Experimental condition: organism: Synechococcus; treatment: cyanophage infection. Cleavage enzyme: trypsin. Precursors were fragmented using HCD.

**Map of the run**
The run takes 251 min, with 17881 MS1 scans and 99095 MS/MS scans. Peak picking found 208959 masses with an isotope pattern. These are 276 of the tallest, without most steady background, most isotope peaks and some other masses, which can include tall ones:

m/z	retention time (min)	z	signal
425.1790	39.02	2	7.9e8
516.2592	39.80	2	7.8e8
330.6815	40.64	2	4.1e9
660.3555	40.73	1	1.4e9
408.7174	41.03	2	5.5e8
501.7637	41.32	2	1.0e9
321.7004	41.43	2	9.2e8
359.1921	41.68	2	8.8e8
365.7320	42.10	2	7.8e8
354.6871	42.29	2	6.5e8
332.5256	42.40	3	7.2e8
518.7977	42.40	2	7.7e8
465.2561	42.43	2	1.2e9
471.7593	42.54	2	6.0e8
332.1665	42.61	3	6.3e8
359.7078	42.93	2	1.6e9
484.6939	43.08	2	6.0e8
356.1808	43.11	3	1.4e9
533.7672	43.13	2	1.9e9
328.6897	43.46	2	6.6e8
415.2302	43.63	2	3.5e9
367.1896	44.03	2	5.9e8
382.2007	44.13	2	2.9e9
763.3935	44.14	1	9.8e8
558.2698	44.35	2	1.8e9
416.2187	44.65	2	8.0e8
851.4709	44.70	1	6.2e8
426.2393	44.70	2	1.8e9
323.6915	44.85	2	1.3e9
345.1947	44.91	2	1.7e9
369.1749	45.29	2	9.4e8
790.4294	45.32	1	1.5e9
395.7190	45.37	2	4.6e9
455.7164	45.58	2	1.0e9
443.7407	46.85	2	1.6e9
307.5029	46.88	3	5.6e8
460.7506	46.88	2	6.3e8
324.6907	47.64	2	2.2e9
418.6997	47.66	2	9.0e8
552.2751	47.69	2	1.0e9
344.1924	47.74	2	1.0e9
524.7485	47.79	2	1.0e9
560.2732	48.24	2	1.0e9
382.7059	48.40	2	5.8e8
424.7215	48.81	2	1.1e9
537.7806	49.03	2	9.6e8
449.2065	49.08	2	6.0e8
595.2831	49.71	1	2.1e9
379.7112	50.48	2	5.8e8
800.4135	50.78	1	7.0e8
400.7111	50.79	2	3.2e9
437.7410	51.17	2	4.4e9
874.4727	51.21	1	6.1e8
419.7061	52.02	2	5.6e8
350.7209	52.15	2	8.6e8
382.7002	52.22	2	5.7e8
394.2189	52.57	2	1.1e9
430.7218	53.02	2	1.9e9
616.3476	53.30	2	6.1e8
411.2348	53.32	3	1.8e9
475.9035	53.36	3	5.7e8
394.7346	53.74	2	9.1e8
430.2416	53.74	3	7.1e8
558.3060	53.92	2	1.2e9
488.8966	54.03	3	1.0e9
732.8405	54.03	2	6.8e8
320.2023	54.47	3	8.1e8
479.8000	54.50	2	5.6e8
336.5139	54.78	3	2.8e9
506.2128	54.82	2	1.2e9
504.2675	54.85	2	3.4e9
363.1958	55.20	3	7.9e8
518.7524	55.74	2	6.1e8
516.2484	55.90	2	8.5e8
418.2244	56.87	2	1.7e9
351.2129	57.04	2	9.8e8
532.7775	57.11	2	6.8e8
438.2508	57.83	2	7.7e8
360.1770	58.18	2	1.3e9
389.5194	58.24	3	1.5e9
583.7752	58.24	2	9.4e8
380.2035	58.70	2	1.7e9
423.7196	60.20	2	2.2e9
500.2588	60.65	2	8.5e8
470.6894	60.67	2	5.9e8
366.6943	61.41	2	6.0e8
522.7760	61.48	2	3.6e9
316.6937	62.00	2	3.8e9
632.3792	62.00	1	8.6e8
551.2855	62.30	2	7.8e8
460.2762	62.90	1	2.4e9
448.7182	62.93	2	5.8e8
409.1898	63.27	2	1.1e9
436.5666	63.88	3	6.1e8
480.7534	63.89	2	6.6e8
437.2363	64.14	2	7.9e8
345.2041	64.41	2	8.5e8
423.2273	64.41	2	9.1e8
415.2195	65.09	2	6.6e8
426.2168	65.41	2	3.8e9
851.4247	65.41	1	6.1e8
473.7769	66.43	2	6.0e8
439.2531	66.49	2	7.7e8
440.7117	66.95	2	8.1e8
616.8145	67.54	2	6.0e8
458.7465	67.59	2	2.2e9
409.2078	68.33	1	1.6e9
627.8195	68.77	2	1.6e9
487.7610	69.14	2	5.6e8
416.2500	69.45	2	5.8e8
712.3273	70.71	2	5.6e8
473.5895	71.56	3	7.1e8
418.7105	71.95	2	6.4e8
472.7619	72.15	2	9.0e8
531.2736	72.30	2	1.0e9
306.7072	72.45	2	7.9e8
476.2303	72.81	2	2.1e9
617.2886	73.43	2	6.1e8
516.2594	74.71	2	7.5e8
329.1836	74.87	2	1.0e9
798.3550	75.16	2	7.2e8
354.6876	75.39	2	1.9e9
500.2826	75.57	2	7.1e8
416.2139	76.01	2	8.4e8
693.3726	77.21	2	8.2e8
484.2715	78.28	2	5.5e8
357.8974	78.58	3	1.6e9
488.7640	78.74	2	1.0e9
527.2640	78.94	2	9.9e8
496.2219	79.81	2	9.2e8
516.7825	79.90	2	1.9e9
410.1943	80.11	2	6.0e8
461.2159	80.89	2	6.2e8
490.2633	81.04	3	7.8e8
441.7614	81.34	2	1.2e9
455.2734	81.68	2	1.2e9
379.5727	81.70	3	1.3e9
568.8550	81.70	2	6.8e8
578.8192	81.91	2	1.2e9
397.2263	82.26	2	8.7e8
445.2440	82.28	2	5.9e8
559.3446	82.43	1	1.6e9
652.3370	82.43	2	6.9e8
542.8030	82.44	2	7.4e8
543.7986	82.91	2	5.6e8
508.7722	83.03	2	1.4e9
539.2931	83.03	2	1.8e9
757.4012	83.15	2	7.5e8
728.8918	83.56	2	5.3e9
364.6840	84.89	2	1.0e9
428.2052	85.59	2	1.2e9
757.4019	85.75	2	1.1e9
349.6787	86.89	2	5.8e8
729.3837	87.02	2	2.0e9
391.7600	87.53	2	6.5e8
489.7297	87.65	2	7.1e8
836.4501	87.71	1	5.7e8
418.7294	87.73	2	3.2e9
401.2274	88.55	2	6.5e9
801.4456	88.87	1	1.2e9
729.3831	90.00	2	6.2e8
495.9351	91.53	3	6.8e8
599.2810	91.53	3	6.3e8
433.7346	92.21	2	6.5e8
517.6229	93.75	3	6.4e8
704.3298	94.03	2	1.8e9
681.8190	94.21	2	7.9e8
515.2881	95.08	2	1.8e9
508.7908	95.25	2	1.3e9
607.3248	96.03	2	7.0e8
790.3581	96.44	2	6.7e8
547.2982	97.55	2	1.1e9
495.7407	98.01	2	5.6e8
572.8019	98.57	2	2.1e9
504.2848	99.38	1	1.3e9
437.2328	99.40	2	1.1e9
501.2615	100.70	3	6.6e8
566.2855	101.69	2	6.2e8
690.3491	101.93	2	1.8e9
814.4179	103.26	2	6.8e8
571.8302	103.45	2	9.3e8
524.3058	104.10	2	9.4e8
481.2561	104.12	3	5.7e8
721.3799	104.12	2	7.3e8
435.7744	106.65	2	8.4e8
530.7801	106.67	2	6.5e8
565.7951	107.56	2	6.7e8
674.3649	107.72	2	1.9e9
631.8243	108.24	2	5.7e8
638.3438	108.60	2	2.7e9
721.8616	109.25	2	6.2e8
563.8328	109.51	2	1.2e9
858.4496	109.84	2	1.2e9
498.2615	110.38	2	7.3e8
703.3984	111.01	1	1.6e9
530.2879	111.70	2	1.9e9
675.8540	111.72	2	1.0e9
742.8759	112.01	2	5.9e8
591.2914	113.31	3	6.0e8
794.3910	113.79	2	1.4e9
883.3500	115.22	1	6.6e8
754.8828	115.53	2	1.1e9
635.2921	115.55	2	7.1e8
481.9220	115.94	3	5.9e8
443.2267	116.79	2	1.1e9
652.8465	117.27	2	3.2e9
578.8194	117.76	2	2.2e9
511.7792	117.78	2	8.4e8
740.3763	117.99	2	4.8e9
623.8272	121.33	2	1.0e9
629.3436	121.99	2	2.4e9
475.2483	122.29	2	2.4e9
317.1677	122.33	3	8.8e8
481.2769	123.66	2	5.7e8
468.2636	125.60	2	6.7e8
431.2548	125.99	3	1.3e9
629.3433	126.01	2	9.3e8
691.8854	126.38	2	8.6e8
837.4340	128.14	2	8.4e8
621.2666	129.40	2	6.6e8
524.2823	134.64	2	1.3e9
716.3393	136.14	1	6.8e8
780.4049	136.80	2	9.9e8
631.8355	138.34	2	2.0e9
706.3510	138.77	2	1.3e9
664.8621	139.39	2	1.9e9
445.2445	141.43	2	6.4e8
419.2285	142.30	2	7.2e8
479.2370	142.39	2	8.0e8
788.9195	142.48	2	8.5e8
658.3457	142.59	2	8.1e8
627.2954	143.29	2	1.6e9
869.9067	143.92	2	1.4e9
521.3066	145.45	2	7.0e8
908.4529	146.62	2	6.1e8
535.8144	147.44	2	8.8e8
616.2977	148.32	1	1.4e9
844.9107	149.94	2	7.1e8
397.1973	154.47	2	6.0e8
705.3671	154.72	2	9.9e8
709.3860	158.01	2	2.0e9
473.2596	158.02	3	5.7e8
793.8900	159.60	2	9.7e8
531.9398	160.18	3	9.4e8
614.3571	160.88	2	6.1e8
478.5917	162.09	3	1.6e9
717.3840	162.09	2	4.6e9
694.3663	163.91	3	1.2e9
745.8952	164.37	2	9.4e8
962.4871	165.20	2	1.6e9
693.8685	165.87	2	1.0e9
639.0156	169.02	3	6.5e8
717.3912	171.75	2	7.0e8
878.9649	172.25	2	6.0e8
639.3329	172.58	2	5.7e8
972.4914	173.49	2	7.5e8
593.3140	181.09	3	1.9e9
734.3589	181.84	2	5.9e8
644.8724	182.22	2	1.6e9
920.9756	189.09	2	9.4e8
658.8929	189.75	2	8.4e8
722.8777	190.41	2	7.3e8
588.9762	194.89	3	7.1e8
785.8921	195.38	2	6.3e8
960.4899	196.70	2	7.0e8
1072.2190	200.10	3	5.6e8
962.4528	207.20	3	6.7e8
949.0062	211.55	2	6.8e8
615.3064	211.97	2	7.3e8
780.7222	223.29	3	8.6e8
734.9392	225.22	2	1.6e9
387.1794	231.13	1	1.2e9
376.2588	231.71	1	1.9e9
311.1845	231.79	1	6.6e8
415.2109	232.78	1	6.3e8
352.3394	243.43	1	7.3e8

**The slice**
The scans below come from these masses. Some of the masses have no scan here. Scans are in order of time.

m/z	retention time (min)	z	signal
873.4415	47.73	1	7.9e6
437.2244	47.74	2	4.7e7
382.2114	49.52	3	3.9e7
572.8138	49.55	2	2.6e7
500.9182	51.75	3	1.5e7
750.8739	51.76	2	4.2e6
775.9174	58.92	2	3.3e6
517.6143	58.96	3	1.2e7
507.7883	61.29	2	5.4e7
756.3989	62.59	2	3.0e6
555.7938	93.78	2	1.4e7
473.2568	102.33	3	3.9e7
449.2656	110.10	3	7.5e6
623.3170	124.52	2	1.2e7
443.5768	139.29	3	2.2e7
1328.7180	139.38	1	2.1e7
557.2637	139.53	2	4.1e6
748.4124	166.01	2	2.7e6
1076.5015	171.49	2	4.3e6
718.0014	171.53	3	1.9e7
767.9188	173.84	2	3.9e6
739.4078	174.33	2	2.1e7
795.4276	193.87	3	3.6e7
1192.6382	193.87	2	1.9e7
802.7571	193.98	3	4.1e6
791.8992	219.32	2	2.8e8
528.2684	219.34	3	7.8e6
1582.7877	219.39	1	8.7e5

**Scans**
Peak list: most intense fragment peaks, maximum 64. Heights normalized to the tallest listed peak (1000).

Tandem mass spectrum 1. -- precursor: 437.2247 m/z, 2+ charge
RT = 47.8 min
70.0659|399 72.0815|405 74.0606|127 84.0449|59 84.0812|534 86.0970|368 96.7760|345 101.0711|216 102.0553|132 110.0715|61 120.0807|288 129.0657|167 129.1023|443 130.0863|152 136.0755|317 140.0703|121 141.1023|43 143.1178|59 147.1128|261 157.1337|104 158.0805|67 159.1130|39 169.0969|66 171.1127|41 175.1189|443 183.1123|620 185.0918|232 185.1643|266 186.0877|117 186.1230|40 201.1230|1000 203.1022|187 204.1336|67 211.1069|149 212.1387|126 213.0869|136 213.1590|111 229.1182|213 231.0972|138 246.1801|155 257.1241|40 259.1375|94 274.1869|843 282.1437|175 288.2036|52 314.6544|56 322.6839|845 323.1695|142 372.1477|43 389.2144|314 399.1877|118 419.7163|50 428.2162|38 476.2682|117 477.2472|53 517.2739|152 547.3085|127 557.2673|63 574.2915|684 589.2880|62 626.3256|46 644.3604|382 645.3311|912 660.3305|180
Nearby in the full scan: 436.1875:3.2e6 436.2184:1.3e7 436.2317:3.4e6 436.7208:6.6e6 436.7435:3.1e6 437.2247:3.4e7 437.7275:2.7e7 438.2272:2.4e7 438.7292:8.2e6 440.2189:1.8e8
Leading candidate: EVAGQDVR
Confidence: 0.95
Fragment matches:
mz,ion
201.1230,a2
645.3311,y6
274.1869,y2
574.2915,y5
175.1189,y1
72.0815,immonium V
389.2144,y3
101.0711,immonium Q
229.1182,b2
282.1437,b3-18
129.0657,int. AG
517.2739,y4
211.1069,b2-18
323.1695,y6(2+)
102.0553,a1
186.0877,int. GQ
259.1375,y4(2+)
557.2673,y5-17
84.0449,immonium E-18
143.1178,int. VA-28
314.6544,y6-17(2+)
171.1127,int. VA
257.1241,int. AGQ
428.2162,p-18(2+)

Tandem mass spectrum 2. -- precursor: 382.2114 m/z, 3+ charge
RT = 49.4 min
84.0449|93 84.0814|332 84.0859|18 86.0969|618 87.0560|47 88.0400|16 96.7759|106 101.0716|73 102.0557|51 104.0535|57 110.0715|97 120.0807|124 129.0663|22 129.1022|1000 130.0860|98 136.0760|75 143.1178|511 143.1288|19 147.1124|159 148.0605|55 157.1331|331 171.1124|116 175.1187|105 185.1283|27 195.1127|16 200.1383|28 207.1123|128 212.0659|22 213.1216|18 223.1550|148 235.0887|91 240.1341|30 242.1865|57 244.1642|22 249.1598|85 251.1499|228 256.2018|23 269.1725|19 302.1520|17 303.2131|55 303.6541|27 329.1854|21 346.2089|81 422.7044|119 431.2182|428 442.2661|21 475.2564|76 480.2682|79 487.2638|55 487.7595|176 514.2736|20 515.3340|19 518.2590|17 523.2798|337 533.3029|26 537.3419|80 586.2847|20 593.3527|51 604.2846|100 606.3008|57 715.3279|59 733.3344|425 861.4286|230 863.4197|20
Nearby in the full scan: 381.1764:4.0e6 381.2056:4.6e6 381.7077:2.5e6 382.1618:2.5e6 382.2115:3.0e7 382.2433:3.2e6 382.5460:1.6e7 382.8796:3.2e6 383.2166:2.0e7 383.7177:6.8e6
Leading candidate: VAIKEEEAQK
Confidence: 0.99
Fragment matches:
mz,ion
129.1022,y1-18
86.0969,immonium L/I
143.1178,a2
431.2182,y7(2+)
733.3344,y6
523.2798,y9(2+)
84.0814,immonium K-17
157.1331,int. AI-28
861.4286,y7
487.7595,y8(2+)
147.1124,y1
422.7044,y7-17(2+)
171.1124,b2
130.0860,y1-17
84.0449,immonium E-18
346.2089,y3
101.0716,immonium Q
715.3279,y6-18
242.1865,int. IK
102.0557,immonium E
185.1283,int. AI
256.2018,a3
442.2661,int. AIKE
586.2847,y5-18
514.2736,y9-18(2+)

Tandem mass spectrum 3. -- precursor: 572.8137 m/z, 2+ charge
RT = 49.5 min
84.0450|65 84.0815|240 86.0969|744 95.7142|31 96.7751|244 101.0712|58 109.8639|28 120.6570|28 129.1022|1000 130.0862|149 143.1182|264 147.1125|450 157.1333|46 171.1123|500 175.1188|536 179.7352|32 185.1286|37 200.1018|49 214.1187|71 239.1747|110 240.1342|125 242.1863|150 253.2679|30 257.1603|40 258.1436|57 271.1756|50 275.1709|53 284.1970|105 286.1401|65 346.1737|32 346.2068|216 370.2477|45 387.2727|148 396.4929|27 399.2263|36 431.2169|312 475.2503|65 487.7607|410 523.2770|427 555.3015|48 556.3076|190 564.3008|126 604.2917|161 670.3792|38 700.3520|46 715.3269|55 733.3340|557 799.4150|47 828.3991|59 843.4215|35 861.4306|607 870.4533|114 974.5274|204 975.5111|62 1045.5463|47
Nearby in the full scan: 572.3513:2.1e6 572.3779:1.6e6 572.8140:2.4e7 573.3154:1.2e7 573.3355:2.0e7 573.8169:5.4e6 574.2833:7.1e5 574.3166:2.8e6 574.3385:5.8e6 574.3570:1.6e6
Same neutral mass as scan 2, in a different charge state and at about the same time. The peaks in common include scan 2's b2, y1, y3, y6, y7, y7(2+), y8(2+) and y9(2+).
Leading candidate: VAIKEEEAQK
Confidence: 0.99
Fragment matches:
mz,ion
129.1022,y1-18
86.0969,immonium L/I
861.4306,y7
733.3340,y6
171.1123,b2
147.1125,y1
523.2770,y9(2+)
487.7607,y8(2+)
431.2169,y7(2+)
143.1182,a2
84.0815,immonium K-17
346.2068,y3
604.2917,y5
242.1863,int. IK
130.0862,y1-17
564.3008,p-17(2+)
870.4533,b8
284.1970,b3
84.0450,immonium E-18
475.2503,y4
101.0712,immonium Q
258.1436,y2-17
715.3269,y6-18
275.1709,y2
200.1018,int. AQ
1045.5463,y9
799.4150,b7
157.1333,int. AI-28
257.1603,y2-18
670.3792,b6
185.1286,int. AI
843.4215,y7-18

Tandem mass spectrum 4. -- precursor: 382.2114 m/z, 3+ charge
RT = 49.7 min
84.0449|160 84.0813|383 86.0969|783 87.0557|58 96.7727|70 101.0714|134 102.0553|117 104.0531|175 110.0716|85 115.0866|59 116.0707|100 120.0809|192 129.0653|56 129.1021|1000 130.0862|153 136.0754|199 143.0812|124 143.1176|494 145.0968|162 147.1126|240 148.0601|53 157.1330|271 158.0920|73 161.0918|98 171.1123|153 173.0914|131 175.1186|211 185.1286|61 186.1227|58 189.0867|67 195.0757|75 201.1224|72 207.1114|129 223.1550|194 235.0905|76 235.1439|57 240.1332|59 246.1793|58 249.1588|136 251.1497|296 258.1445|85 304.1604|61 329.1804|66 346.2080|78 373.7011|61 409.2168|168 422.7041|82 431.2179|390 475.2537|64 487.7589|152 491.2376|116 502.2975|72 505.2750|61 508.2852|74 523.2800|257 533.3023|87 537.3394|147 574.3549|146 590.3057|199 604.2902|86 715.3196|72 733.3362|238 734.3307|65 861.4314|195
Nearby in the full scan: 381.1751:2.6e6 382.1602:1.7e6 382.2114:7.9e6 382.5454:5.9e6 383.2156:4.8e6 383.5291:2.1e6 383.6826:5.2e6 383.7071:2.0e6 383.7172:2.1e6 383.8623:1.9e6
Same precursor as scan 2 and at about the same time. Recurring here: scan 2's b2, y1, y3, y6, y7, y7(2+), y8(2+) and y9(2+).
Leading candidate: VAIKEEEAQK
Confidence: 0.99
Fragment matches:
mz,ion
129.1021,y1-18
86.0969,immonium L/I
143.1176,a2
431.2179,y7(2+)
84.0813,immonium K-17
523.2800,y9(2+)
147.1126,y1
733.3362,y6
861.4314,y7
84.0449,immonium E-18
130.0862,y1-17
171.1123,b2
487.7589,y8(2+)
101.0714,immonium Q
102.0553,immonium E
604.2902,y5
258.1445,y2-17
422.7041,y7-17(2+)
346.2080,y3
715.3196,y6-18
329.1804,y3-17
475.2537,y4

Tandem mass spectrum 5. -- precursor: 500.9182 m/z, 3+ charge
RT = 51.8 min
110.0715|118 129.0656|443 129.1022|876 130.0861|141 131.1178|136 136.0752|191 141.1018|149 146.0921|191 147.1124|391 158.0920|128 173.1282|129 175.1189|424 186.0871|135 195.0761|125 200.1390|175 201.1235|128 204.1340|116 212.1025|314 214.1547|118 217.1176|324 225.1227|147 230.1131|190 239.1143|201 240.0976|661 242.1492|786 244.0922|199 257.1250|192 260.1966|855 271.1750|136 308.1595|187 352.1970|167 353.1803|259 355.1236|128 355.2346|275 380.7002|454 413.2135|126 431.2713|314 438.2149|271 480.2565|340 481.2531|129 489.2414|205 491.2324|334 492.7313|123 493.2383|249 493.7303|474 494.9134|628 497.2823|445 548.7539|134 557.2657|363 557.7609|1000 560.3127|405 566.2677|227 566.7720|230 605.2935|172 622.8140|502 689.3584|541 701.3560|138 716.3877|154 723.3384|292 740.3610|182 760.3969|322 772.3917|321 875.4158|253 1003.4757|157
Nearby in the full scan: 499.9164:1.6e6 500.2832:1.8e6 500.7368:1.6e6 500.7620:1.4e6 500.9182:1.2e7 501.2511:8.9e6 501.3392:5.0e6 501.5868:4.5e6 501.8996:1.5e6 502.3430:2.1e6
Leading candidate: QQLQQDAEEQRK
Confidence: 0.99
Fragment matches:
mz,ion
557.7609,y9-17(2+)
129.1022,y1-18
242.1492,int. QL
240.0976,b2-17
494.9134,p-18(3+)
689.3584,y5
622.8140,y10(2+)
493.7303,y8-17(2+)
380.7002,y6(2+)
560.3127,y4
147.1124,y1
557.2657,y9-18(2+)
480.2565,b4-18
760.3969,y6
431.2713,y3
723.3384,b6-18
438.2149,y7(2+)
353.1803,b3-17
875.4158,y7
493.2383,y8-18(2+)
566.7720,y9(2+) isotope
566.2677,y9(2+)
239.1143,b2-18
244.0922,int. QD
257.1250,b2
352.1970,b3-18
1003.4757,y8
130.0861,y1-17
214.1547,int. QL-28

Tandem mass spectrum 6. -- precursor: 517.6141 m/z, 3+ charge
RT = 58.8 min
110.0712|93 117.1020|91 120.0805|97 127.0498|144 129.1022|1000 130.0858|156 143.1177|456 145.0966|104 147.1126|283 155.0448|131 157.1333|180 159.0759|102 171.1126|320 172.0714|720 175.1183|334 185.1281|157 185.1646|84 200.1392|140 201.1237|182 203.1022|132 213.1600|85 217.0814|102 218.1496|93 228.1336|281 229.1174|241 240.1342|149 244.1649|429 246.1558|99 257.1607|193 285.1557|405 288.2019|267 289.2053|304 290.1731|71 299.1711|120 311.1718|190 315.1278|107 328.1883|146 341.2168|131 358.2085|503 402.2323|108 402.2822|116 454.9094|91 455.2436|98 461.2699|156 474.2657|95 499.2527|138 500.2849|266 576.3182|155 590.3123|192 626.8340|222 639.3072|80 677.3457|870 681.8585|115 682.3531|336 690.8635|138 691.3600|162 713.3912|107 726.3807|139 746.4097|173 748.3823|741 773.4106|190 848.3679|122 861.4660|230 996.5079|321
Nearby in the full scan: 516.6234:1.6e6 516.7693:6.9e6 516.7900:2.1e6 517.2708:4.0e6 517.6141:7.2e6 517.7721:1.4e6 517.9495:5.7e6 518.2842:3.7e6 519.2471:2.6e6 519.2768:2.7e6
Leading candidate: VAQGAKPGEGGQLPGGK
Confidence: 0.90
Fragment matches:
mz,ion
129.1022,y1-18
358.2085,y4
143.1177,a2
682.3531,y15-17(2+)
996.5079,y11
171.1126,b2
147.1126,y1
626.8340,y14(2+)
257.1607,int. GAK
691.3600,y15(2+) isotope
130.0858,y1-17
726.3807,y16(2+)
690.8635,y15(2+)
299.1711,b3
681.8585,y15-18(2+)
713.3912,y8

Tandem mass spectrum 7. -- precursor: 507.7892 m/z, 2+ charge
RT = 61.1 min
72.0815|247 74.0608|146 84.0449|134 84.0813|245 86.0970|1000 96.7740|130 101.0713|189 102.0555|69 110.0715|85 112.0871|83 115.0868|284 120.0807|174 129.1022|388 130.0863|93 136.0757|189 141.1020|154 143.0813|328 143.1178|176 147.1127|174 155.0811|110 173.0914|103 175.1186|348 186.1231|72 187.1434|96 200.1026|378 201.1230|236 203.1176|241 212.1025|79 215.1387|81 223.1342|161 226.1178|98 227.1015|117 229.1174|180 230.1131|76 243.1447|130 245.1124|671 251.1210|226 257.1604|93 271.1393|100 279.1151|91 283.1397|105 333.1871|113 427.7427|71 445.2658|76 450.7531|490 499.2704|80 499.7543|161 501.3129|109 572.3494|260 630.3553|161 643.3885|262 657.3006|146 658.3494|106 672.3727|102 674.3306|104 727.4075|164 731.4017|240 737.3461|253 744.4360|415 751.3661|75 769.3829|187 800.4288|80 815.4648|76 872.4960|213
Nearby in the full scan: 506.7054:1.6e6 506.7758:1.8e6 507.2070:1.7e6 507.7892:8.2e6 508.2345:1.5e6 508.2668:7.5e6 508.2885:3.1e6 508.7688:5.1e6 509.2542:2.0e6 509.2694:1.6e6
Leading candidate: AAGATAAQVVR
Confidence: 0.99
Fragment matches:
mz,ion
744.4360,y7
200.1026,b3
175.1186,y1
143.0813,b2
115.0868,a2
643.3885,y6
572.3494,y5
72.0815,immonium V
872.4960,y9
101.0713,immonium Q
727.4075,y7-17
74.0608,immonium T
84.0449,immonium Q-17
243.1447,a4
501.3129,y4
271.1393,b4
257.1604,y2-17
112.0871,immonium R-17
499.2704,p-17(2+)
212.1025,int. GAT-18
815.4648,y8
230.1131,int. GAT
427.7427,y9-18(2+)

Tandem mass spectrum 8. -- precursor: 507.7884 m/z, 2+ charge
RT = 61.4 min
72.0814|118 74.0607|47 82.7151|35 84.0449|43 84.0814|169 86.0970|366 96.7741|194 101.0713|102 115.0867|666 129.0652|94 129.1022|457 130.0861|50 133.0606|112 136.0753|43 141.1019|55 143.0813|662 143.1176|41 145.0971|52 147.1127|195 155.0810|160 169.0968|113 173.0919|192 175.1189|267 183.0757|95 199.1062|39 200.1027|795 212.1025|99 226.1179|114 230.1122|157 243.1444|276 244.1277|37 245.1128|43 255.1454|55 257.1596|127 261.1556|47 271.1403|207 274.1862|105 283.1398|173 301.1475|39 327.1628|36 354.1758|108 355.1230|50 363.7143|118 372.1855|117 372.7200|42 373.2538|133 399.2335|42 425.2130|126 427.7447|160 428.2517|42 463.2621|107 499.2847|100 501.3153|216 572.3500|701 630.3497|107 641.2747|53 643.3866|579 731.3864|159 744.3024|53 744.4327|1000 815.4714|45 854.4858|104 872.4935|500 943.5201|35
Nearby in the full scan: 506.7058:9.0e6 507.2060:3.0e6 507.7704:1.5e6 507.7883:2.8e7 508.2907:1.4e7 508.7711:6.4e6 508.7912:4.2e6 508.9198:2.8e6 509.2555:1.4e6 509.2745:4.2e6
Same precursor as scan 7 and at about the same time. The peaks in common include that scan's b4, y1, y4, y5, y6, y7, y8 and y9.
Leading candidate: AAGATAAQVVR
Confidence: 0.99
Fragment matches:
mz,ion
744.4327,y7
200.1027,b3
572.3500,y5
115.0867,a2
143.0813,b2
643.3866,y6
872.4935,y9
243.1444,a4
175.1189,y1
501.3153,y4
271.1403,b4
173.0919,int. AT
155.0810,int. AT-18
427.7447,y9-18(2+)
230.1122,int. GAT
373.2538,y3
257.1596,y2-17
425.2130,b6-18
72.0814,immonium V
363.7143,y7-18(2+)
372.1855,b5
226.1179,int. ATA-18
354.1758,b5-18
463.2621,y10-18(2+)
274.1862,y2
854.4858,y9-18
101.0713,immonium Q
212.1025,int. GAT-18
129.0652,int. AG
145.0971,int. AT-28
74.0607,immonium T
815.4714,y8
84.0449,immonium Q-17
372.7200,y7(2+)
399.2335,y8-18(2+)
301.1475,int. AGAT
244.1277,int. ATA
943.5201,y10

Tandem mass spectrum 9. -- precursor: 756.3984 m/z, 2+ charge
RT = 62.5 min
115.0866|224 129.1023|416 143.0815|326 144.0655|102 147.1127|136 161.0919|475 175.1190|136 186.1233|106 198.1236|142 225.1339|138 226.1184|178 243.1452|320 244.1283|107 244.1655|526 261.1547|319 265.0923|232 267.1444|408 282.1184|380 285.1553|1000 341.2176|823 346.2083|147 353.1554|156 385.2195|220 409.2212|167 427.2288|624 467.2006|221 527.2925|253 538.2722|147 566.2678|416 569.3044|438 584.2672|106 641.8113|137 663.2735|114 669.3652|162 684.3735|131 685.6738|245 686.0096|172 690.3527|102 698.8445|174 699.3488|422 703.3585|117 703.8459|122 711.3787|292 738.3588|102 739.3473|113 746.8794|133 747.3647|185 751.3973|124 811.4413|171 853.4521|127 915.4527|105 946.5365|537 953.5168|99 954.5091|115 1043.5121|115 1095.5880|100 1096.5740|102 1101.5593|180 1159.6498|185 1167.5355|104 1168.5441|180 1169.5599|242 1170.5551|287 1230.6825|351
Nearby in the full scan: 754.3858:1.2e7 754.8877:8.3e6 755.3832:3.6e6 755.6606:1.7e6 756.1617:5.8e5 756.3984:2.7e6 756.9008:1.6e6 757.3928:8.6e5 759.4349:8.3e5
Leading candidate: SH[Carbamidomethyl]ANVPVNTYKPK
Confidence: 0.40
Also possible: [Carbamidomethyl]-SHANVPVNTYKPK [0.25]
The peaks do not settle the modification site.
Fragment matches under the best match:
mz,ion
946.5365,y8
244.1655,y2
129.1023,y1-18
566.2678,b5
282.1184,b2
1230.6825,y11
467.2006,b4
1159.6498,y10
353.1554,b3
538.2722,a5
147.1127,y1

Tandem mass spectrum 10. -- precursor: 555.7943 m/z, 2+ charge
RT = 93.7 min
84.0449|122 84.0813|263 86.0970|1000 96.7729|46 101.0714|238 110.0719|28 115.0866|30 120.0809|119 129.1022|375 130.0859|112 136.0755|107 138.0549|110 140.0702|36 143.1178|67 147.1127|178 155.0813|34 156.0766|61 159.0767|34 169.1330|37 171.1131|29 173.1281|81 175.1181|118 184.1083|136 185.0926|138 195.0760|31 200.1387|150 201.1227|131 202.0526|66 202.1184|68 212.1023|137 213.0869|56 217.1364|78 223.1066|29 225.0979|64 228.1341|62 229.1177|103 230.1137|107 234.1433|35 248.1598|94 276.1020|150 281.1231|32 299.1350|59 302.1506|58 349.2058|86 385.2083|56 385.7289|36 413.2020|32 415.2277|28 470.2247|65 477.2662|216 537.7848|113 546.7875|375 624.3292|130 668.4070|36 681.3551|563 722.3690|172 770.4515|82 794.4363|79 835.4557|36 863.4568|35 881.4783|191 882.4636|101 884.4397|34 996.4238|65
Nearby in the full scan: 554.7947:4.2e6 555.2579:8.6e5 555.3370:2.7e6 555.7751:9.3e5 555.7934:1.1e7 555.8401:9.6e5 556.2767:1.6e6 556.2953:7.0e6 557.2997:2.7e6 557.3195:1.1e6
Leading candidate: QTSLGFGATTK
Confidence: 0.99
Fragment matches:
mz,ion
86.0970,immonium L/I
681.3551,y7
129.1022,y1-18
546.7875,p-18(2+)
84.0813,immonium K-17
101.0714,a1
477.2662,y5
881.4783,y9
147.1127,y1
212.1023,b2-18
201.1227,int. SL
624.3292,y6
84.0449,immonium Q-17
120.0809,immonium F
130.0859,y1-17
230.1137,b2
248.1598,y2
349.2058,y3
173.1281,int. SL-28
794.4363,y8
202.1184,a2
143.1178,int. LG-28
470.2247,b5-17
299.1350,b3-18
213.0869,b2-17
863.4568,y9-18
413.2020,b4-17
171.1131,int. LG

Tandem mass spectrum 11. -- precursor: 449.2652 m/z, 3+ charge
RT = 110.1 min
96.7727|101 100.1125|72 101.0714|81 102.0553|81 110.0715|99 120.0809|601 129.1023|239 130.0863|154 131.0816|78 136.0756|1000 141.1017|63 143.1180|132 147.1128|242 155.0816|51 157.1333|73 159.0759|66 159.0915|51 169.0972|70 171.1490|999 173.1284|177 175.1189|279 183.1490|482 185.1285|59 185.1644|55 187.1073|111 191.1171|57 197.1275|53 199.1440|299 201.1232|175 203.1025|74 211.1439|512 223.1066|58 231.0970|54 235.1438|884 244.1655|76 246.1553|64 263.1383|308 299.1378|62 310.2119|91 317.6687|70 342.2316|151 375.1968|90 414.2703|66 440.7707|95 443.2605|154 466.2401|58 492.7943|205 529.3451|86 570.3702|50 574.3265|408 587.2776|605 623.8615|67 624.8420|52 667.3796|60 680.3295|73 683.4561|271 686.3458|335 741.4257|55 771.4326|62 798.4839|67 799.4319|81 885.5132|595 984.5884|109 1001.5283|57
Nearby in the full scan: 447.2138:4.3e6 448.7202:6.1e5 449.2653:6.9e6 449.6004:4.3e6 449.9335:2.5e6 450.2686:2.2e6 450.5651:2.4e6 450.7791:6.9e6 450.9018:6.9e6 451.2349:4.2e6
Leading candidate: VVYVSDIRPAVK
Confidence: 0.99
Fragment matches:
mz,ion
136.0756,immonium Y
171.1490,a2
885.5132,y8
574.3265,y10(2+)
199.1440,b2
683.4561,y6
147.1128,y1
129.1023,y1-18
492.7943,y9(2+)
130.0863,y1-17
443.2605,y8(2+)
342.2316,y6(2+)
984.5884,y9
798.4839,y7
623.8615,y11(2+)
414.2703,y4
570.3702,y5

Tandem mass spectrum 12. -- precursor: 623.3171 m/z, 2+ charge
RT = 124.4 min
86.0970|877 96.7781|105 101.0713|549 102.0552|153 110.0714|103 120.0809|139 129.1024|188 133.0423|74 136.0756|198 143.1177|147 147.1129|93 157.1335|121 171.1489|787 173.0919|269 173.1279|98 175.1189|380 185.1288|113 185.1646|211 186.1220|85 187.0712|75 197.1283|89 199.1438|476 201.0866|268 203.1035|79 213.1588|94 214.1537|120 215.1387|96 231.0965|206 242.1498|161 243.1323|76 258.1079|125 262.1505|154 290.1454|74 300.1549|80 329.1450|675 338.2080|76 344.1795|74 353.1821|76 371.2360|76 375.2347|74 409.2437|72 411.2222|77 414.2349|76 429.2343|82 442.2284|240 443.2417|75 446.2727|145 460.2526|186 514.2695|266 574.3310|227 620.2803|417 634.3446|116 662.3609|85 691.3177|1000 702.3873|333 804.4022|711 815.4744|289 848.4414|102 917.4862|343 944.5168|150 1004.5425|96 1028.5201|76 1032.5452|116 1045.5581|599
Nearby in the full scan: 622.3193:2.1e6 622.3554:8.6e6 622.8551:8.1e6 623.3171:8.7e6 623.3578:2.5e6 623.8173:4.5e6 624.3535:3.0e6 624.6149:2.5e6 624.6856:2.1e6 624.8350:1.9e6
Leading candidate: AEQLLAC[Carbamidomethyl]GLDR
Confidence: 0.99
Fragment matches:
mz,ion
691.3177,y6
86.0970,immonium L/I
804.4022,y7
329.1450,b3
101.0713,immonium Q
620.2803,y5
175.1189,y1
917.4862,y8
173.0919,a2
201.0866,b2
514.2695,y9-18(2+)
442.2284,b4
460.2526,y4
242.1498,int. QL
102.0552,immonium E
258.1079,int. EQ
157.1335,int. LA-28
214.1537,int. QL-28
185.1288,int. LA
1028.5201,y9-17
414.2349,a4
133.0423,immonium C(cam)
290.1454,y2
Likely interfering peptide: VVTELQQAISR (2+, m/z 622.36): b2 199.1438, y2 262.1505, y3 375.2347, b4 429.2343, y4 446.2727, y5 574.3310, y6 702.3873, y7 815.4744, y8 944.5168, y9 1045.5581

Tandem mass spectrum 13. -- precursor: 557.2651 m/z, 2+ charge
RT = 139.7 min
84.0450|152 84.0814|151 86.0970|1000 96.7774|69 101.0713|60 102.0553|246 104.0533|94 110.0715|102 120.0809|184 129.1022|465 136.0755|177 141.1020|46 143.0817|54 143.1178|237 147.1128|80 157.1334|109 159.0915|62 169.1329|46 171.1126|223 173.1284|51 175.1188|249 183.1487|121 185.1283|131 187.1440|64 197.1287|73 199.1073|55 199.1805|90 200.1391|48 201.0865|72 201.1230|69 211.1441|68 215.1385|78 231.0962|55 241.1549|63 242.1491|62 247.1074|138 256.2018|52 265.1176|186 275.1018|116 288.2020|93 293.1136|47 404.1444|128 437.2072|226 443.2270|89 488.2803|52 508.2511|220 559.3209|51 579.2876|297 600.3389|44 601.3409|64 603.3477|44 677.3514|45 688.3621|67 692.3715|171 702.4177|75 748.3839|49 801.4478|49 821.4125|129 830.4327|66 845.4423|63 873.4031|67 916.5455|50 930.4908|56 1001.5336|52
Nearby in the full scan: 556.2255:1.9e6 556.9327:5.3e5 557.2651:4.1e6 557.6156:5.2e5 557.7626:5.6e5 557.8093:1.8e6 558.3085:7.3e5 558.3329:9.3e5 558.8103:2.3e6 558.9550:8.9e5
Leading candidate: EYELAAFDR
Confidence: 0.99
Fragment matches:
mz,ion
86.0970,immonium L/I
579.2876,y5
175.1188,y1
102.0553,a1
508.2511,y4
265.1176,a2
120.0809,immonium F
136.0755,immonium Y
692.3715,y6
84.0450,immonium E-18
185.1283,int. LA
821.4125,y7
404.1444,b3-18
275.1018,b2-18
157.1334,int. LA-28
143.0817,int. AA
293.1136,b2

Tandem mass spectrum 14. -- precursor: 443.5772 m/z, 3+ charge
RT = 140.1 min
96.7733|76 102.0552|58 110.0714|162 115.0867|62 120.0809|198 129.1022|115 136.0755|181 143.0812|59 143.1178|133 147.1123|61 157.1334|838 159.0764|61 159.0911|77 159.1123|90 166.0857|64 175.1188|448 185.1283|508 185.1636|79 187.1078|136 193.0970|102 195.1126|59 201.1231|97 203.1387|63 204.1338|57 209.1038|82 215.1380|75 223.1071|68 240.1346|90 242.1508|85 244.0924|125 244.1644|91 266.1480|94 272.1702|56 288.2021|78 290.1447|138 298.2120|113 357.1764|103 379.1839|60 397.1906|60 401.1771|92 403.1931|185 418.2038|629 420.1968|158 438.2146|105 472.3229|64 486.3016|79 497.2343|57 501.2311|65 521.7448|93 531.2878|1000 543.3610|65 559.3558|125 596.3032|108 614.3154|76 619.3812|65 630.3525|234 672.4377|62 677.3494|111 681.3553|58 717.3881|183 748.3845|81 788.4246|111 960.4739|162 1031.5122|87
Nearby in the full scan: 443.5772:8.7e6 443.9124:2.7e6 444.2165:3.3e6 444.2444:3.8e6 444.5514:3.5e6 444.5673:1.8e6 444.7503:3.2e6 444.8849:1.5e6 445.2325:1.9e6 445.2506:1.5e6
Leading candidate: ALLAGDASVLQDR
Confidence: 0.99
Fragment matches:
mz,ion
531.2878,y4
157.1334,a2
418.2038,y3
185.1283,b2
175.1188,y1
630.3525,y5
717.3881,y6
960.4739,y9
290.1447,y2
187.1078,int. SV
244.0924,int. QD
298.2120,b3
788.4246,y7
357.1764,int. LQD
266.1480,y4(2+)
401.1771,y3-17
159.1123,int. SV-28
1031.5122,y10
242.1508,int. LQ
159.0764,int. AS
681.3553,b8-18

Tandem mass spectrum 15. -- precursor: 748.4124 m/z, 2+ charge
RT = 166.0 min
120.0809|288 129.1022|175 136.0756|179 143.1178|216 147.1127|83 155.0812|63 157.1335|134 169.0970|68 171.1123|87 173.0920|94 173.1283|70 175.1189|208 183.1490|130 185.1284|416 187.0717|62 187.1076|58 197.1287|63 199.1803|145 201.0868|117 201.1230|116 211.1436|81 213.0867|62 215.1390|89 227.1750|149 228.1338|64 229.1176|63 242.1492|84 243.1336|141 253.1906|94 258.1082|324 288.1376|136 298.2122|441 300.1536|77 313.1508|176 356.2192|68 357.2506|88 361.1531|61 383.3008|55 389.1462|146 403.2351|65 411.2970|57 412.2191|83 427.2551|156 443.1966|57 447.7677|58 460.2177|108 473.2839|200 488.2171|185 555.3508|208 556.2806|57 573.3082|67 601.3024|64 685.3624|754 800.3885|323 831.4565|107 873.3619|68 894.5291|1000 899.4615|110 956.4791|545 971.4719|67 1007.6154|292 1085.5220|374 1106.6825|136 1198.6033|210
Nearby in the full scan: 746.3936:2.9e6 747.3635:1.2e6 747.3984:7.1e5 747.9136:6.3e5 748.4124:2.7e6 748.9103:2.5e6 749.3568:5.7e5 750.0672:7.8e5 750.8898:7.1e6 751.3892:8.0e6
Leading candidate: IAILEGVDPDGQLR
Confidence: 0.99
Fragment matches:
mz,ion
685.3624,y6
956.4791,y9
298.2122,b3
185.1284,b2
1085.5220,y10
800.3885,y7
1198.6033,y11
175.1189,y1
473.2839,y4
427.2551,int. AILE
157.1335,a2
899.4615,y8
300.1536,int. LEG
356.2192,int. ILE
411.2970,b4
383.3008,a4

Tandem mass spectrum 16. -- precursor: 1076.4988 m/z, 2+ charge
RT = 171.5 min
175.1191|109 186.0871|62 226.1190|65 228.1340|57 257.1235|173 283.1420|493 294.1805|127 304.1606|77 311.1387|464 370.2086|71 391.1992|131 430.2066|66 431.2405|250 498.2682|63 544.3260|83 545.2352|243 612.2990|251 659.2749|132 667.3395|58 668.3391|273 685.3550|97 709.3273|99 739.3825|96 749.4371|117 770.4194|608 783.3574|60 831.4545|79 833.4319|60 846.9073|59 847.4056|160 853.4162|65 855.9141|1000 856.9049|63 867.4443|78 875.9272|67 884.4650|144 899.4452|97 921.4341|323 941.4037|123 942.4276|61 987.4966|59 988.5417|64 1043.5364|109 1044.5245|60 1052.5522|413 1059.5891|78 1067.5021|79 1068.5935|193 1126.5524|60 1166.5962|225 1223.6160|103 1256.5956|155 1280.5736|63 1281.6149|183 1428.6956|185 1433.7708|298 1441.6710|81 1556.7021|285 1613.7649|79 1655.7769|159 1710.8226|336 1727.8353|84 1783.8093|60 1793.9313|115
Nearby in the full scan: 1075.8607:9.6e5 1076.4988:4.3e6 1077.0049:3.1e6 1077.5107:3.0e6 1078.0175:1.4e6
Leading candidate: YFMPGQFDNPANPEIHFK
Confidence: 0.99
Fragment matches:
mz,ion
855.9141,y15(2+)
770.4194,y6
283.1420,a2
311.1387,b2
1052.5522,y9
1710.8226,y15
921.4341,y16(2+)
431.2405,y3
545.2352,int. PGQFD
1166.5962,y10
1428.6956,y12
1281.6149,y11
847.4056,y15-17(2+)
884.4650,y7
659.2749,int. PGQFDN
294.1805,y2
544.3260,y4
1613.7649,y14
1067.5021,p-18(2+)
430.2066,int. PGQF
186.0871,int. GQ
846.9073,y15-18(2+)

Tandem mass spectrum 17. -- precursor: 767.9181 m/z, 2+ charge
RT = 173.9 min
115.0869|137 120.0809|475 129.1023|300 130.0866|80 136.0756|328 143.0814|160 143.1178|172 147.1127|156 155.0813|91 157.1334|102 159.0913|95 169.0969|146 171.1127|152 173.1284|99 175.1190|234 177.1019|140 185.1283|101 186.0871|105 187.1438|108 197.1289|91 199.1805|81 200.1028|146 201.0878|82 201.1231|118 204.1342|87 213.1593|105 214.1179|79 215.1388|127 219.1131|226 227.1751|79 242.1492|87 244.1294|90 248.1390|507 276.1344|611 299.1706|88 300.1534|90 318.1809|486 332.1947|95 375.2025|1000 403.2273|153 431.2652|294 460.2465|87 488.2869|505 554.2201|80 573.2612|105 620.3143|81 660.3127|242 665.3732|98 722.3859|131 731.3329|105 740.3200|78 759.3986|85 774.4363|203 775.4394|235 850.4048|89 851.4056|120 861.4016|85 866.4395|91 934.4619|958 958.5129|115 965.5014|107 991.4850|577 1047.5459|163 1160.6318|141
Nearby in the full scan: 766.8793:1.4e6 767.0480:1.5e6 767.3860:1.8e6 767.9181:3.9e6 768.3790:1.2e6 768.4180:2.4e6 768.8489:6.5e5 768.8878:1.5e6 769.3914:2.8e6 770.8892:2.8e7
Leading candidate: [Carbamidomethyl]-AFVLIPDGYVAQGK
Confidence: 0.75
Fragment matches:
mz,ion
375.2025,b3
934.4619,y9
276.1344,b2
248.1390,a2
488.2869,b4
120.0809,immonium F
136.0756,immonium Y
129.1023,y1-18
143.1178,int. VA-28
1047.5459,y10
147.1127,y1
403.2273,y4
171.1127,int. VA
200.1028,int. AQ
1160.6318,y11
722.3859,y7
213.1593,int. VL
186.0871,int. QG
332.1947,y3
299.1706,int. VAQ
204.1342,y2
759.3986,p-17(2+)
199.1805,int. LI-28
130.0866,y1-17
227.1751,int. LI

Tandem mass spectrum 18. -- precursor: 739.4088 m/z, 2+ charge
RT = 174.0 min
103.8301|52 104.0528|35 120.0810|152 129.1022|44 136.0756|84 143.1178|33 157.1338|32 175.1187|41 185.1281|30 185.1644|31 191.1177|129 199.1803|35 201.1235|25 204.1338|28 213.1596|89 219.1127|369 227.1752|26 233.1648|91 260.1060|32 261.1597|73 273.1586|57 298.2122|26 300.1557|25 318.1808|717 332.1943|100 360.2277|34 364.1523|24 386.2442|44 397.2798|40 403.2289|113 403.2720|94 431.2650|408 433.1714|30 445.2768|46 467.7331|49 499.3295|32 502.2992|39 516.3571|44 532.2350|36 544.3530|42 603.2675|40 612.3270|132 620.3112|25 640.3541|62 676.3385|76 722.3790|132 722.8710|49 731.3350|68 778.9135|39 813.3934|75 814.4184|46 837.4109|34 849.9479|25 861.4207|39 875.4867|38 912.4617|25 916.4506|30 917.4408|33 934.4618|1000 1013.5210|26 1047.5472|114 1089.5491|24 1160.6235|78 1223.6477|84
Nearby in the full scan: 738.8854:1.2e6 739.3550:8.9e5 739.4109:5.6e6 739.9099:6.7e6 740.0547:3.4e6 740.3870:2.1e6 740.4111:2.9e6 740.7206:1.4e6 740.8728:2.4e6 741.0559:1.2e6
Leading candidate: AFVLIPDGYVAQGK
Confidence: 0.99
Fragment matches:
mz,ion
934.4618,y9
318.1808,b3
431.2650,b4
219.1127,b2
120.0810,immonium F
722.3790,y7
191.1177,a2
1047.5472,y10
403.2289,y4
332.1943,y3
403.2720,a4
213.1596,int. VL
136.0756,immonium Y
1160.6235,y11
467.7331,y9(2+)
516.3571,a5
129.1022,y1-18
544.3530,b5
502.2992,y5
199.1803,int. LI-28
837.4109,y8
360.2277,int. FVL
917.4408,y9-17
185.1644,int. VL-28
433.1714,int. PDGY
916.4506,y9-18
204.1338,y2
227.1752,int. LI
Likely interfering peptide: FLMQAAIGYPLTVHGTGGQTR (3+, m/z 740.05): y1 175.1187, b2 261.1597, y7 676.3385, y8 813.3934, y9 912.4617, y12 1223.6477

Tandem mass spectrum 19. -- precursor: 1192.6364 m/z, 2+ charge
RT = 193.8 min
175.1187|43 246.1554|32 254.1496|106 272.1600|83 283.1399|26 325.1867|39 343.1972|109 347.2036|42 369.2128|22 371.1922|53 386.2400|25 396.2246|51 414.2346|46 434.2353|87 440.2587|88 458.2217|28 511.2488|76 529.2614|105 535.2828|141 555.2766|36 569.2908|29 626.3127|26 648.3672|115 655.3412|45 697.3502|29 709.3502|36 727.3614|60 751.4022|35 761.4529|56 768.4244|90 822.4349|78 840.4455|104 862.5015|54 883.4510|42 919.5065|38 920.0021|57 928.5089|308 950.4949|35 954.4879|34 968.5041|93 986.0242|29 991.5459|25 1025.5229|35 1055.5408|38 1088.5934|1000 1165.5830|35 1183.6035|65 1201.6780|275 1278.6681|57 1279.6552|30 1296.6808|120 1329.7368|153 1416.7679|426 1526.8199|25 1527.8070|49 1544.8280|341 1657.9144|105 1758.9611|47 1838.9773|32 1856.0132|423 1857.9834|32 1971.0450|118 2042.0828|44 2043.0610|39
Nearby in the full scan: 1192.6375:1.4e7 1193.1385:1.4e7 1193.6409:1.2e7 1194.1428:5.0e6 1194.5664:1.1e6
Leading candidate: ASIAADPTLQSQLPETLLTSTAR
Confidence: 0.99
Fragment matches:
mz,ion
1088.5934,y10
1416.7679,y13
1856.0132,y17
1544.8280,y14
928.5089,y17(2+)
1201.6780,y11
1329.7368,y12
535.2828,y5
1296.6808,b13
1971.0450,y18
648.3672,y6
343.1972,b4
254.1496,b3-18
1657.9144,y15
529.2614,b6
840.4455,b9
968.5041,b10
434.2353,y4
272.1600,b3
822.4349,b9-18
511.2488,b6-18
1183.6035,b12
727.3614,b8
920.0021,y17-17(2+)
1278.6681,b13-18
761.4529,y7
862.5015,y8
371.1922,int. IAAD
396.2246,b5-18
1527.8070,y14-17
1758.9611,y16
414.2346,b5
655.3412,int. PTLQSQ
2042.0828,y19
175.1187,y1
347.2036,y3
325.1867,b4-18
1055.5408,b11
919.5065,y17-18(2+)
709.3502,b8-18
1165.5830,b12-18
950.4949,b10-18
1838.9773,y17-17
246.1554,y2
1279.6552,b13-17
986.0242,y18(2+)
626.3127,b7
386.2400,a5
991.5459,y9
1526.8199,y14-18

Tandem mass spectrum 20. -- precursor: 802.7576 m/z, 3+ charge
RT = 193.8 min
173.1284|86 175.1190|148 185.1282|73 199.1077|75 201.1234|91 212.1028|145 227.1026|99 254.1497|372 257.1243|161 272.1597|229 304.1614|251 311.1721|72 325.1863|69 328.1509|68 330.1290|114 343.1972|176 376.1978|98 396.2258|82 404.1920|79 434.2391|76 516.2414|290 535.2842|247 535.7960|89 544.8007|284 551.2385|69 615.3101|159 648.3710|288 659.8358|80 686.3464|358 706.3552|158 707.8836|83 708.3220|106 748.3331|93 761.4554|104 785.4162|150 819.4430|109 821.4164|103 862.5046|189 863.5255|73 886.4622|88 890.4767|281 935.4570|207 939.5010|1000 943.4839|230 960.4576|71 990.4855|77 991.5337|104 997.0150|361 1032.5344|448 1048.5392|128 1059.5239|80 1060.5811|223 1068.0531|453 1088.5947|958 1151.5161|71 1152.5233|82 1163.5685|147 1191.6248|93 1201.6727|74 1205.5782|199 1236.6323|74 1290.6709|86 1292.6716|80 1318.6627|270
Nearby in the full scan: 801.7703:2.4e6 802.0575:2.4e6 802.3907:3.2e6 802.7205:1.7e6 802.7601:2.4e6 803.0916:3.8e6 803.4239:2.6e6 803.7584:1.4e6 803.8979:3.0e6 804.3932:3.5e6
Relative to scan 19, this peptide measures about 21.99 Da heavier. Recurring here: that scan's y4, y5, y6, y7, y8, y9, y10 and y11. Moved by the same mass, divided by the ion's charge: that scan's b10 to 990.4855, b12 to 1205.5782, b13 to 1318.6627, y18(2+) to 997.0150.
Leading candidate: ASIAADPTLQSQLPETLLTSTAR, carrying a sodium ion in place of a proton (+21.982 Da) at an undetermined site
Confidence: 0.90
Fragment matches:
mz,ion
1088.5947,y10
1068.0531,y20(2+)
1032.5344,y19(2+)
254.1497,b3-18
997.0150,y18(2+)
648.3710,y6
544.8007,y10(2+)
1318.6627,b13
535.2842,y5
272.1597,b3
1205.5782,b12
862.5046,y8
343.1972,b4
175.1190,y1
991.5337,y9
761.4554,y7
227.1026,int. PE
201.1234,int. SI
535.7960,y10-18(2+)
173.1284,int. SI-28
1290.6709,a13
396.2258,b5-18
990.4855,b10
434.2391,y4
199.1077,int. PT
1201.6727,y11
185.1282,int. IA
325.1863,b4-18
551.2385,b6
328.1509,int. PET

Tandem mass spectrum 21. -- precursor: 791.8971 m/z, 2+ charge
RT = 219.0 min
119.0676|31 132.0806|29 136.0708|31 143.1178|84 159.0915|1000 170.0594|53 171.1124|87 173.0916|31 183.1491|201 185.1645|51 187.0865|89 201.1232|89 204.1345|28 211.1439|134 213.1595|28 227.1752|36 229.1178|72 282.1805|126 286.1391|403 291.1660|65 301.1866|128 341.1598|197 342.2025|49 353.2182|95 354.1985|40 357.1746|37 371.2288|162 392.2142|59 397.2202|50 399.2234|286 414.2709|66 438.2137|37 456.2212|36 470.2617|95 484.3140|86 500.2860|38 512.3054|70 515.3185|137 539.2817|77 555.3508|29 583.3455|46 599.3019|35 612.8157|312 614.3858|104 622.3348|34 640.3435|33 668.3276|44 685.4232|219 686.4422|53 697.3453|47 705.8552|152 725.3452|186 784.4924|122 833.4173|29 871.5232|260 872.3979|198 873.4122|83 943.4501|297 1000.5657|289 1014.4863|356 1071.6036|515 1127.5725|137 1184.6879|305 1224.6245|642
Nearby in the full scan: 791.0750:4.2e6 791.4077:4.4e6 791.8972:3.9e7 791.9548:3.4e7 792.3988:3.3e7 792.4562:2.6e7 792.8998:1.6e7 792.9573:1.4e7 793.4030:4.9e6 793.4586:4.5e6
Leading candidate: ATWPLAAFGEFTSGK
Confidence: 0.99
Fragment matches:
mz,ion
159.0915,immonium W
1224.6245,y12
1014.4863,y10
612.8157,y12(2+)
943.4501,y9
183.1491,int. PL-28
341.1598,b3-18
725.3452,y7
705.8552,y13(2+)
1127.5725,y11
211.1439,int. PL
282.1805,int. PLA
353.2182,int. PLAA
539.2817,y5
291.1660,y3
392.2142,y4
397.2202,int. WPL
697.3453,y13-17(2+)
668.3276,y6
500.2860,int. PLAAF
438.2137,b4-18
456.2212,b4
622.3348,b6-18
640.3435,b6
173.0916,b2
204.1345,y2

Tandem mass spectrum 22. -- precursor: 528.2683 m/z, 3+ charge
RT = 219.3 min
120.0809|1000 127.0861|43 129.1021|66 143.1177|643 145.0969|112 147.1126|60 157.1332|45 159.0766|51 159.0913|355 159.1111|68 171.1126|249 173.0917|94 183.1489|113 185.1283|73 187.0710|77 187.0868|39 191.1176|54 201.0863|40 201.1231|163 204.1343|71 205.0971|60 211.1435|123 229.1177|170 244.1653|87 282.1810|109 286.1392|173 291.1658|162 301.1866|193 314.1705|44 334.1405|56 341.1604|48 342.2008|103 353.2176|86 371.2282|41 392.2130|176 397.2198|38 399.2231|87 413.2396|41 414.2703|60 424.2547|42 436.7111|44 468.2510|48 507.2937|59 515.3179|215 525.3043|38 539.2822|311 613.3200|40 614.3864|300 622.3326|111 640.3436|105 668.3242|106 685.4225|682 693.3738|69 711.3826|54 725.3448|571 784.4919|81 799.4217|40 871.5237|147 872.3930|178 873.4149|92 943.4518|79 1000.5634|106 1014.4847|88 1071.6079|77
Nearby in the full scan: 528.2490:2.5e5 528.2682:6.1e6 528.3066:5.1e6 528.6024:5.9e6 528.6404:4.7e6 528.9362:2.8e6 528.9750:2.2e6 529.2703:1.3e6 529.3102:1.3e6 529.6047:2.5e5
The same neutral mass as scan 21, in a different charge state and at about the same time. Recurring here: scan 21's y2, y3, y4, y5, y6, y7, y9 and y10.
Leading candidate: ATWPLAAFGEFTSGK
Confidence: 0.99
Fragment matches:
mz,ion
120.0809,immonium F
725.3448,y7
159.0913,immonium W
539.2822,y5
392.2130,y4
291.1658,y3
211.1435,int. PL
183.1489,int. PL-28
145.0969,a2
622.3326,b6-18
282.1810,int. PLA
668.3242,y6
640.3436,b6
173.0917,b2
1014.4847,y10
353.2176,int. PLAA
943.4518,y9
187.0710,int. GE
185.1283,int. LA
204.1343,y2
693.3738,b7-18
129.1021,y1-18
205.0971,int. FG
147.1126,y1
334.1405,int. FGE
711.3826,b7
159.0766,int. GE-28
341.1604,b3-18
157.1332,int. LA-28
436.7111,y8(2+)
397.2198,int. WPL

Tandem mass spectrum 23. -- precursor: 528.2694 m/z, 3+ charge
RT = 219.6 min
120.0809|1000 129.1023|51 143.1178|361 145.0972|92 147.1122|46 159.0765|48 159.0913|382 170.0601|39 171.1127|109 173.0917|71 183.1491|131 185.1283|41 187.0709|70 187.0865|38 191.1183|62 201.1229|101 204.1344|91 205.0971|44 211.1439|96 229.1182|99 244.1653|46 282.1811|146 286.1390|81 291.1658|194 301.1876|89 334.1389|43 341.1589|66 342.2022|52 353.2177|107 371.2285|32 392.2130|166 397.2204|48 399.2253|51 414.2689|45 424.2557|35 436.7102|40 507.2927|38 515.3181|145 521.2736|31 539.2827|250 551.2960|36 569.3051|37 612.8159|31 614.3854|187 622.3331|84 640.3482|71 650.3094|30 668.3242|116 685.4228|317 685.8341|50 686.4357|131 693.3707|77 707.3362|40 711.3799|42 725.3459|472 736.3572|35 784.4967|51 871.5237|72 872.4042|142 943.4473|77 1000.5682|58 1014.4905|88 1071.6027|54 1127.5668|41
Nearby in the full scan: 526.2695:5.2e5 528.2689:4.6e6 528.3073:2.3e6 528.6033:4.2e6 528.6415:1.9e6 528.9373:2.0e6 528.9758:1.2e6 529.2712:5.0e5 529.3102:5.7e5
Same precursor as scan 22 and at about the same time. The peaks in common include that scan's y3, y4, y5, y6, y7, y8(2+), y9 and y10.
Leading candidate: ATWPLAAFGEFTSGK
Confidence: 0.99
Fragment matches:
mz,ion
120.0809,immonium F
725.3459,y7
159.0913,immonium W
539.2827,y5
291.1658,y3
392.2130,y4
282.1811,int. PLA
872.4042,y8
183.1491,int. PL-28
668.3242,y6
353.2177,int. PLAA
211.1439,int. PL
145.0972,a2
204.1344,y2
1014.4905,y10
622.3331,b6-18
693.3707,b7-18
943.4473,y9
173.0917,b2
640.3482,b6
187.0709,int. GE
341.1589,b3-18
129.1023,y1-18
159.0765,int. GE-28
397.2204,int. WPL
147.1122,y1
205.0971,int. FG
334.1389,int. FGE
711.3799,b7
185.1283,int. LA
1127.5668,y11
707.3362,y7-18
436.7102,y8(2+)
569.3051,b5
551.2960,b5-18
612.8159,y12(2+)
521.2736,y5-18
650.3094,y6-18

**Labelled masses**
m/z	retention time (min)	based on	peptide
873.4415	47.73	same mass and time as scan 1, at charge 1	EVAGQDVR
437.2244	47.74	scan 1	EVAGQDVR
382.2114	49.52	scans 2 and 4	VAIKEEEAQK
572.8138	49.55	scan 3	VAIKEEEAQK
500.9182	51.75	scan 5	QQLQQDAEEQRK
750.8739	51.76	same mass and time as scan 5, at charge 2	QQLQQDAEEQRK
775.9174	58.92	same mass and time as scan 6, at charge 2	VAQGAKPGEGGQLPGGK
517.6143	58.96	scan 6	VAQGAKPGEGGQLPGGK
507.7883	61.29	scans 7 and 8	AAGATAAQVVR
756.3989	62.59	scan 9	SH[Carbamidomethyl]ANVPVNTYKPK (only a guess)
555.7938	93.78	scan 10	QTSLGFGATTK
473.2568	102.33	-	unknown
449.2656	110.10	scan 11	VVYVSDIRPAVK
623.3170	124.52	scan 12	AEQLLAC[Carbamidomethyl]GLDR
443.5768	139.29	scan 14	ALLAGDASVLQDR
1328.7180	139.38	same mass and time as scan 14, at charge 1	ALLAGDASVLQDR
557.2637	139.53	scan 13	EYELAAFDR
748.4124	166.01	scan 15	IAILEGVDPDGQLR
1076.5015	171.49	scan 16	YFMPGQFDNPANPEIHFK
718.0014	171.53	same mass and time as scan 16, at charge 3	YFMPGQFDNPANPEIHFK
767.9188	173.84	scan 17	[Carbamidomethyl]-AFVLIPDGYVAQGK (uncertain)
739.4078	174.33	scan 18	AFVLIPDGYVAQGK
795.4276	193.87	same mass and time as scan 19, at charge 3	ASIAADPTLQSQLPETLLTSTAR
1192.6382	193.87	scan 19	ASIAADPTLQSQLPETLLTSTAR
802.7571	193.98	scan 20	ASIAADPTLQSQLPETLLTSTAR with a sodium ion in place of a proton (+21.982 Da) (unlocalised)
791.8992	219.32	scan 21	ATWPLAAFGEFTSGK
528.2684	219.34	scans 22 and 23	ATWPLAAFGEFTSGK
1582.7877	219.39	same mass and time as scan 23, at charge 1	ATWPLAAFGEFTSGK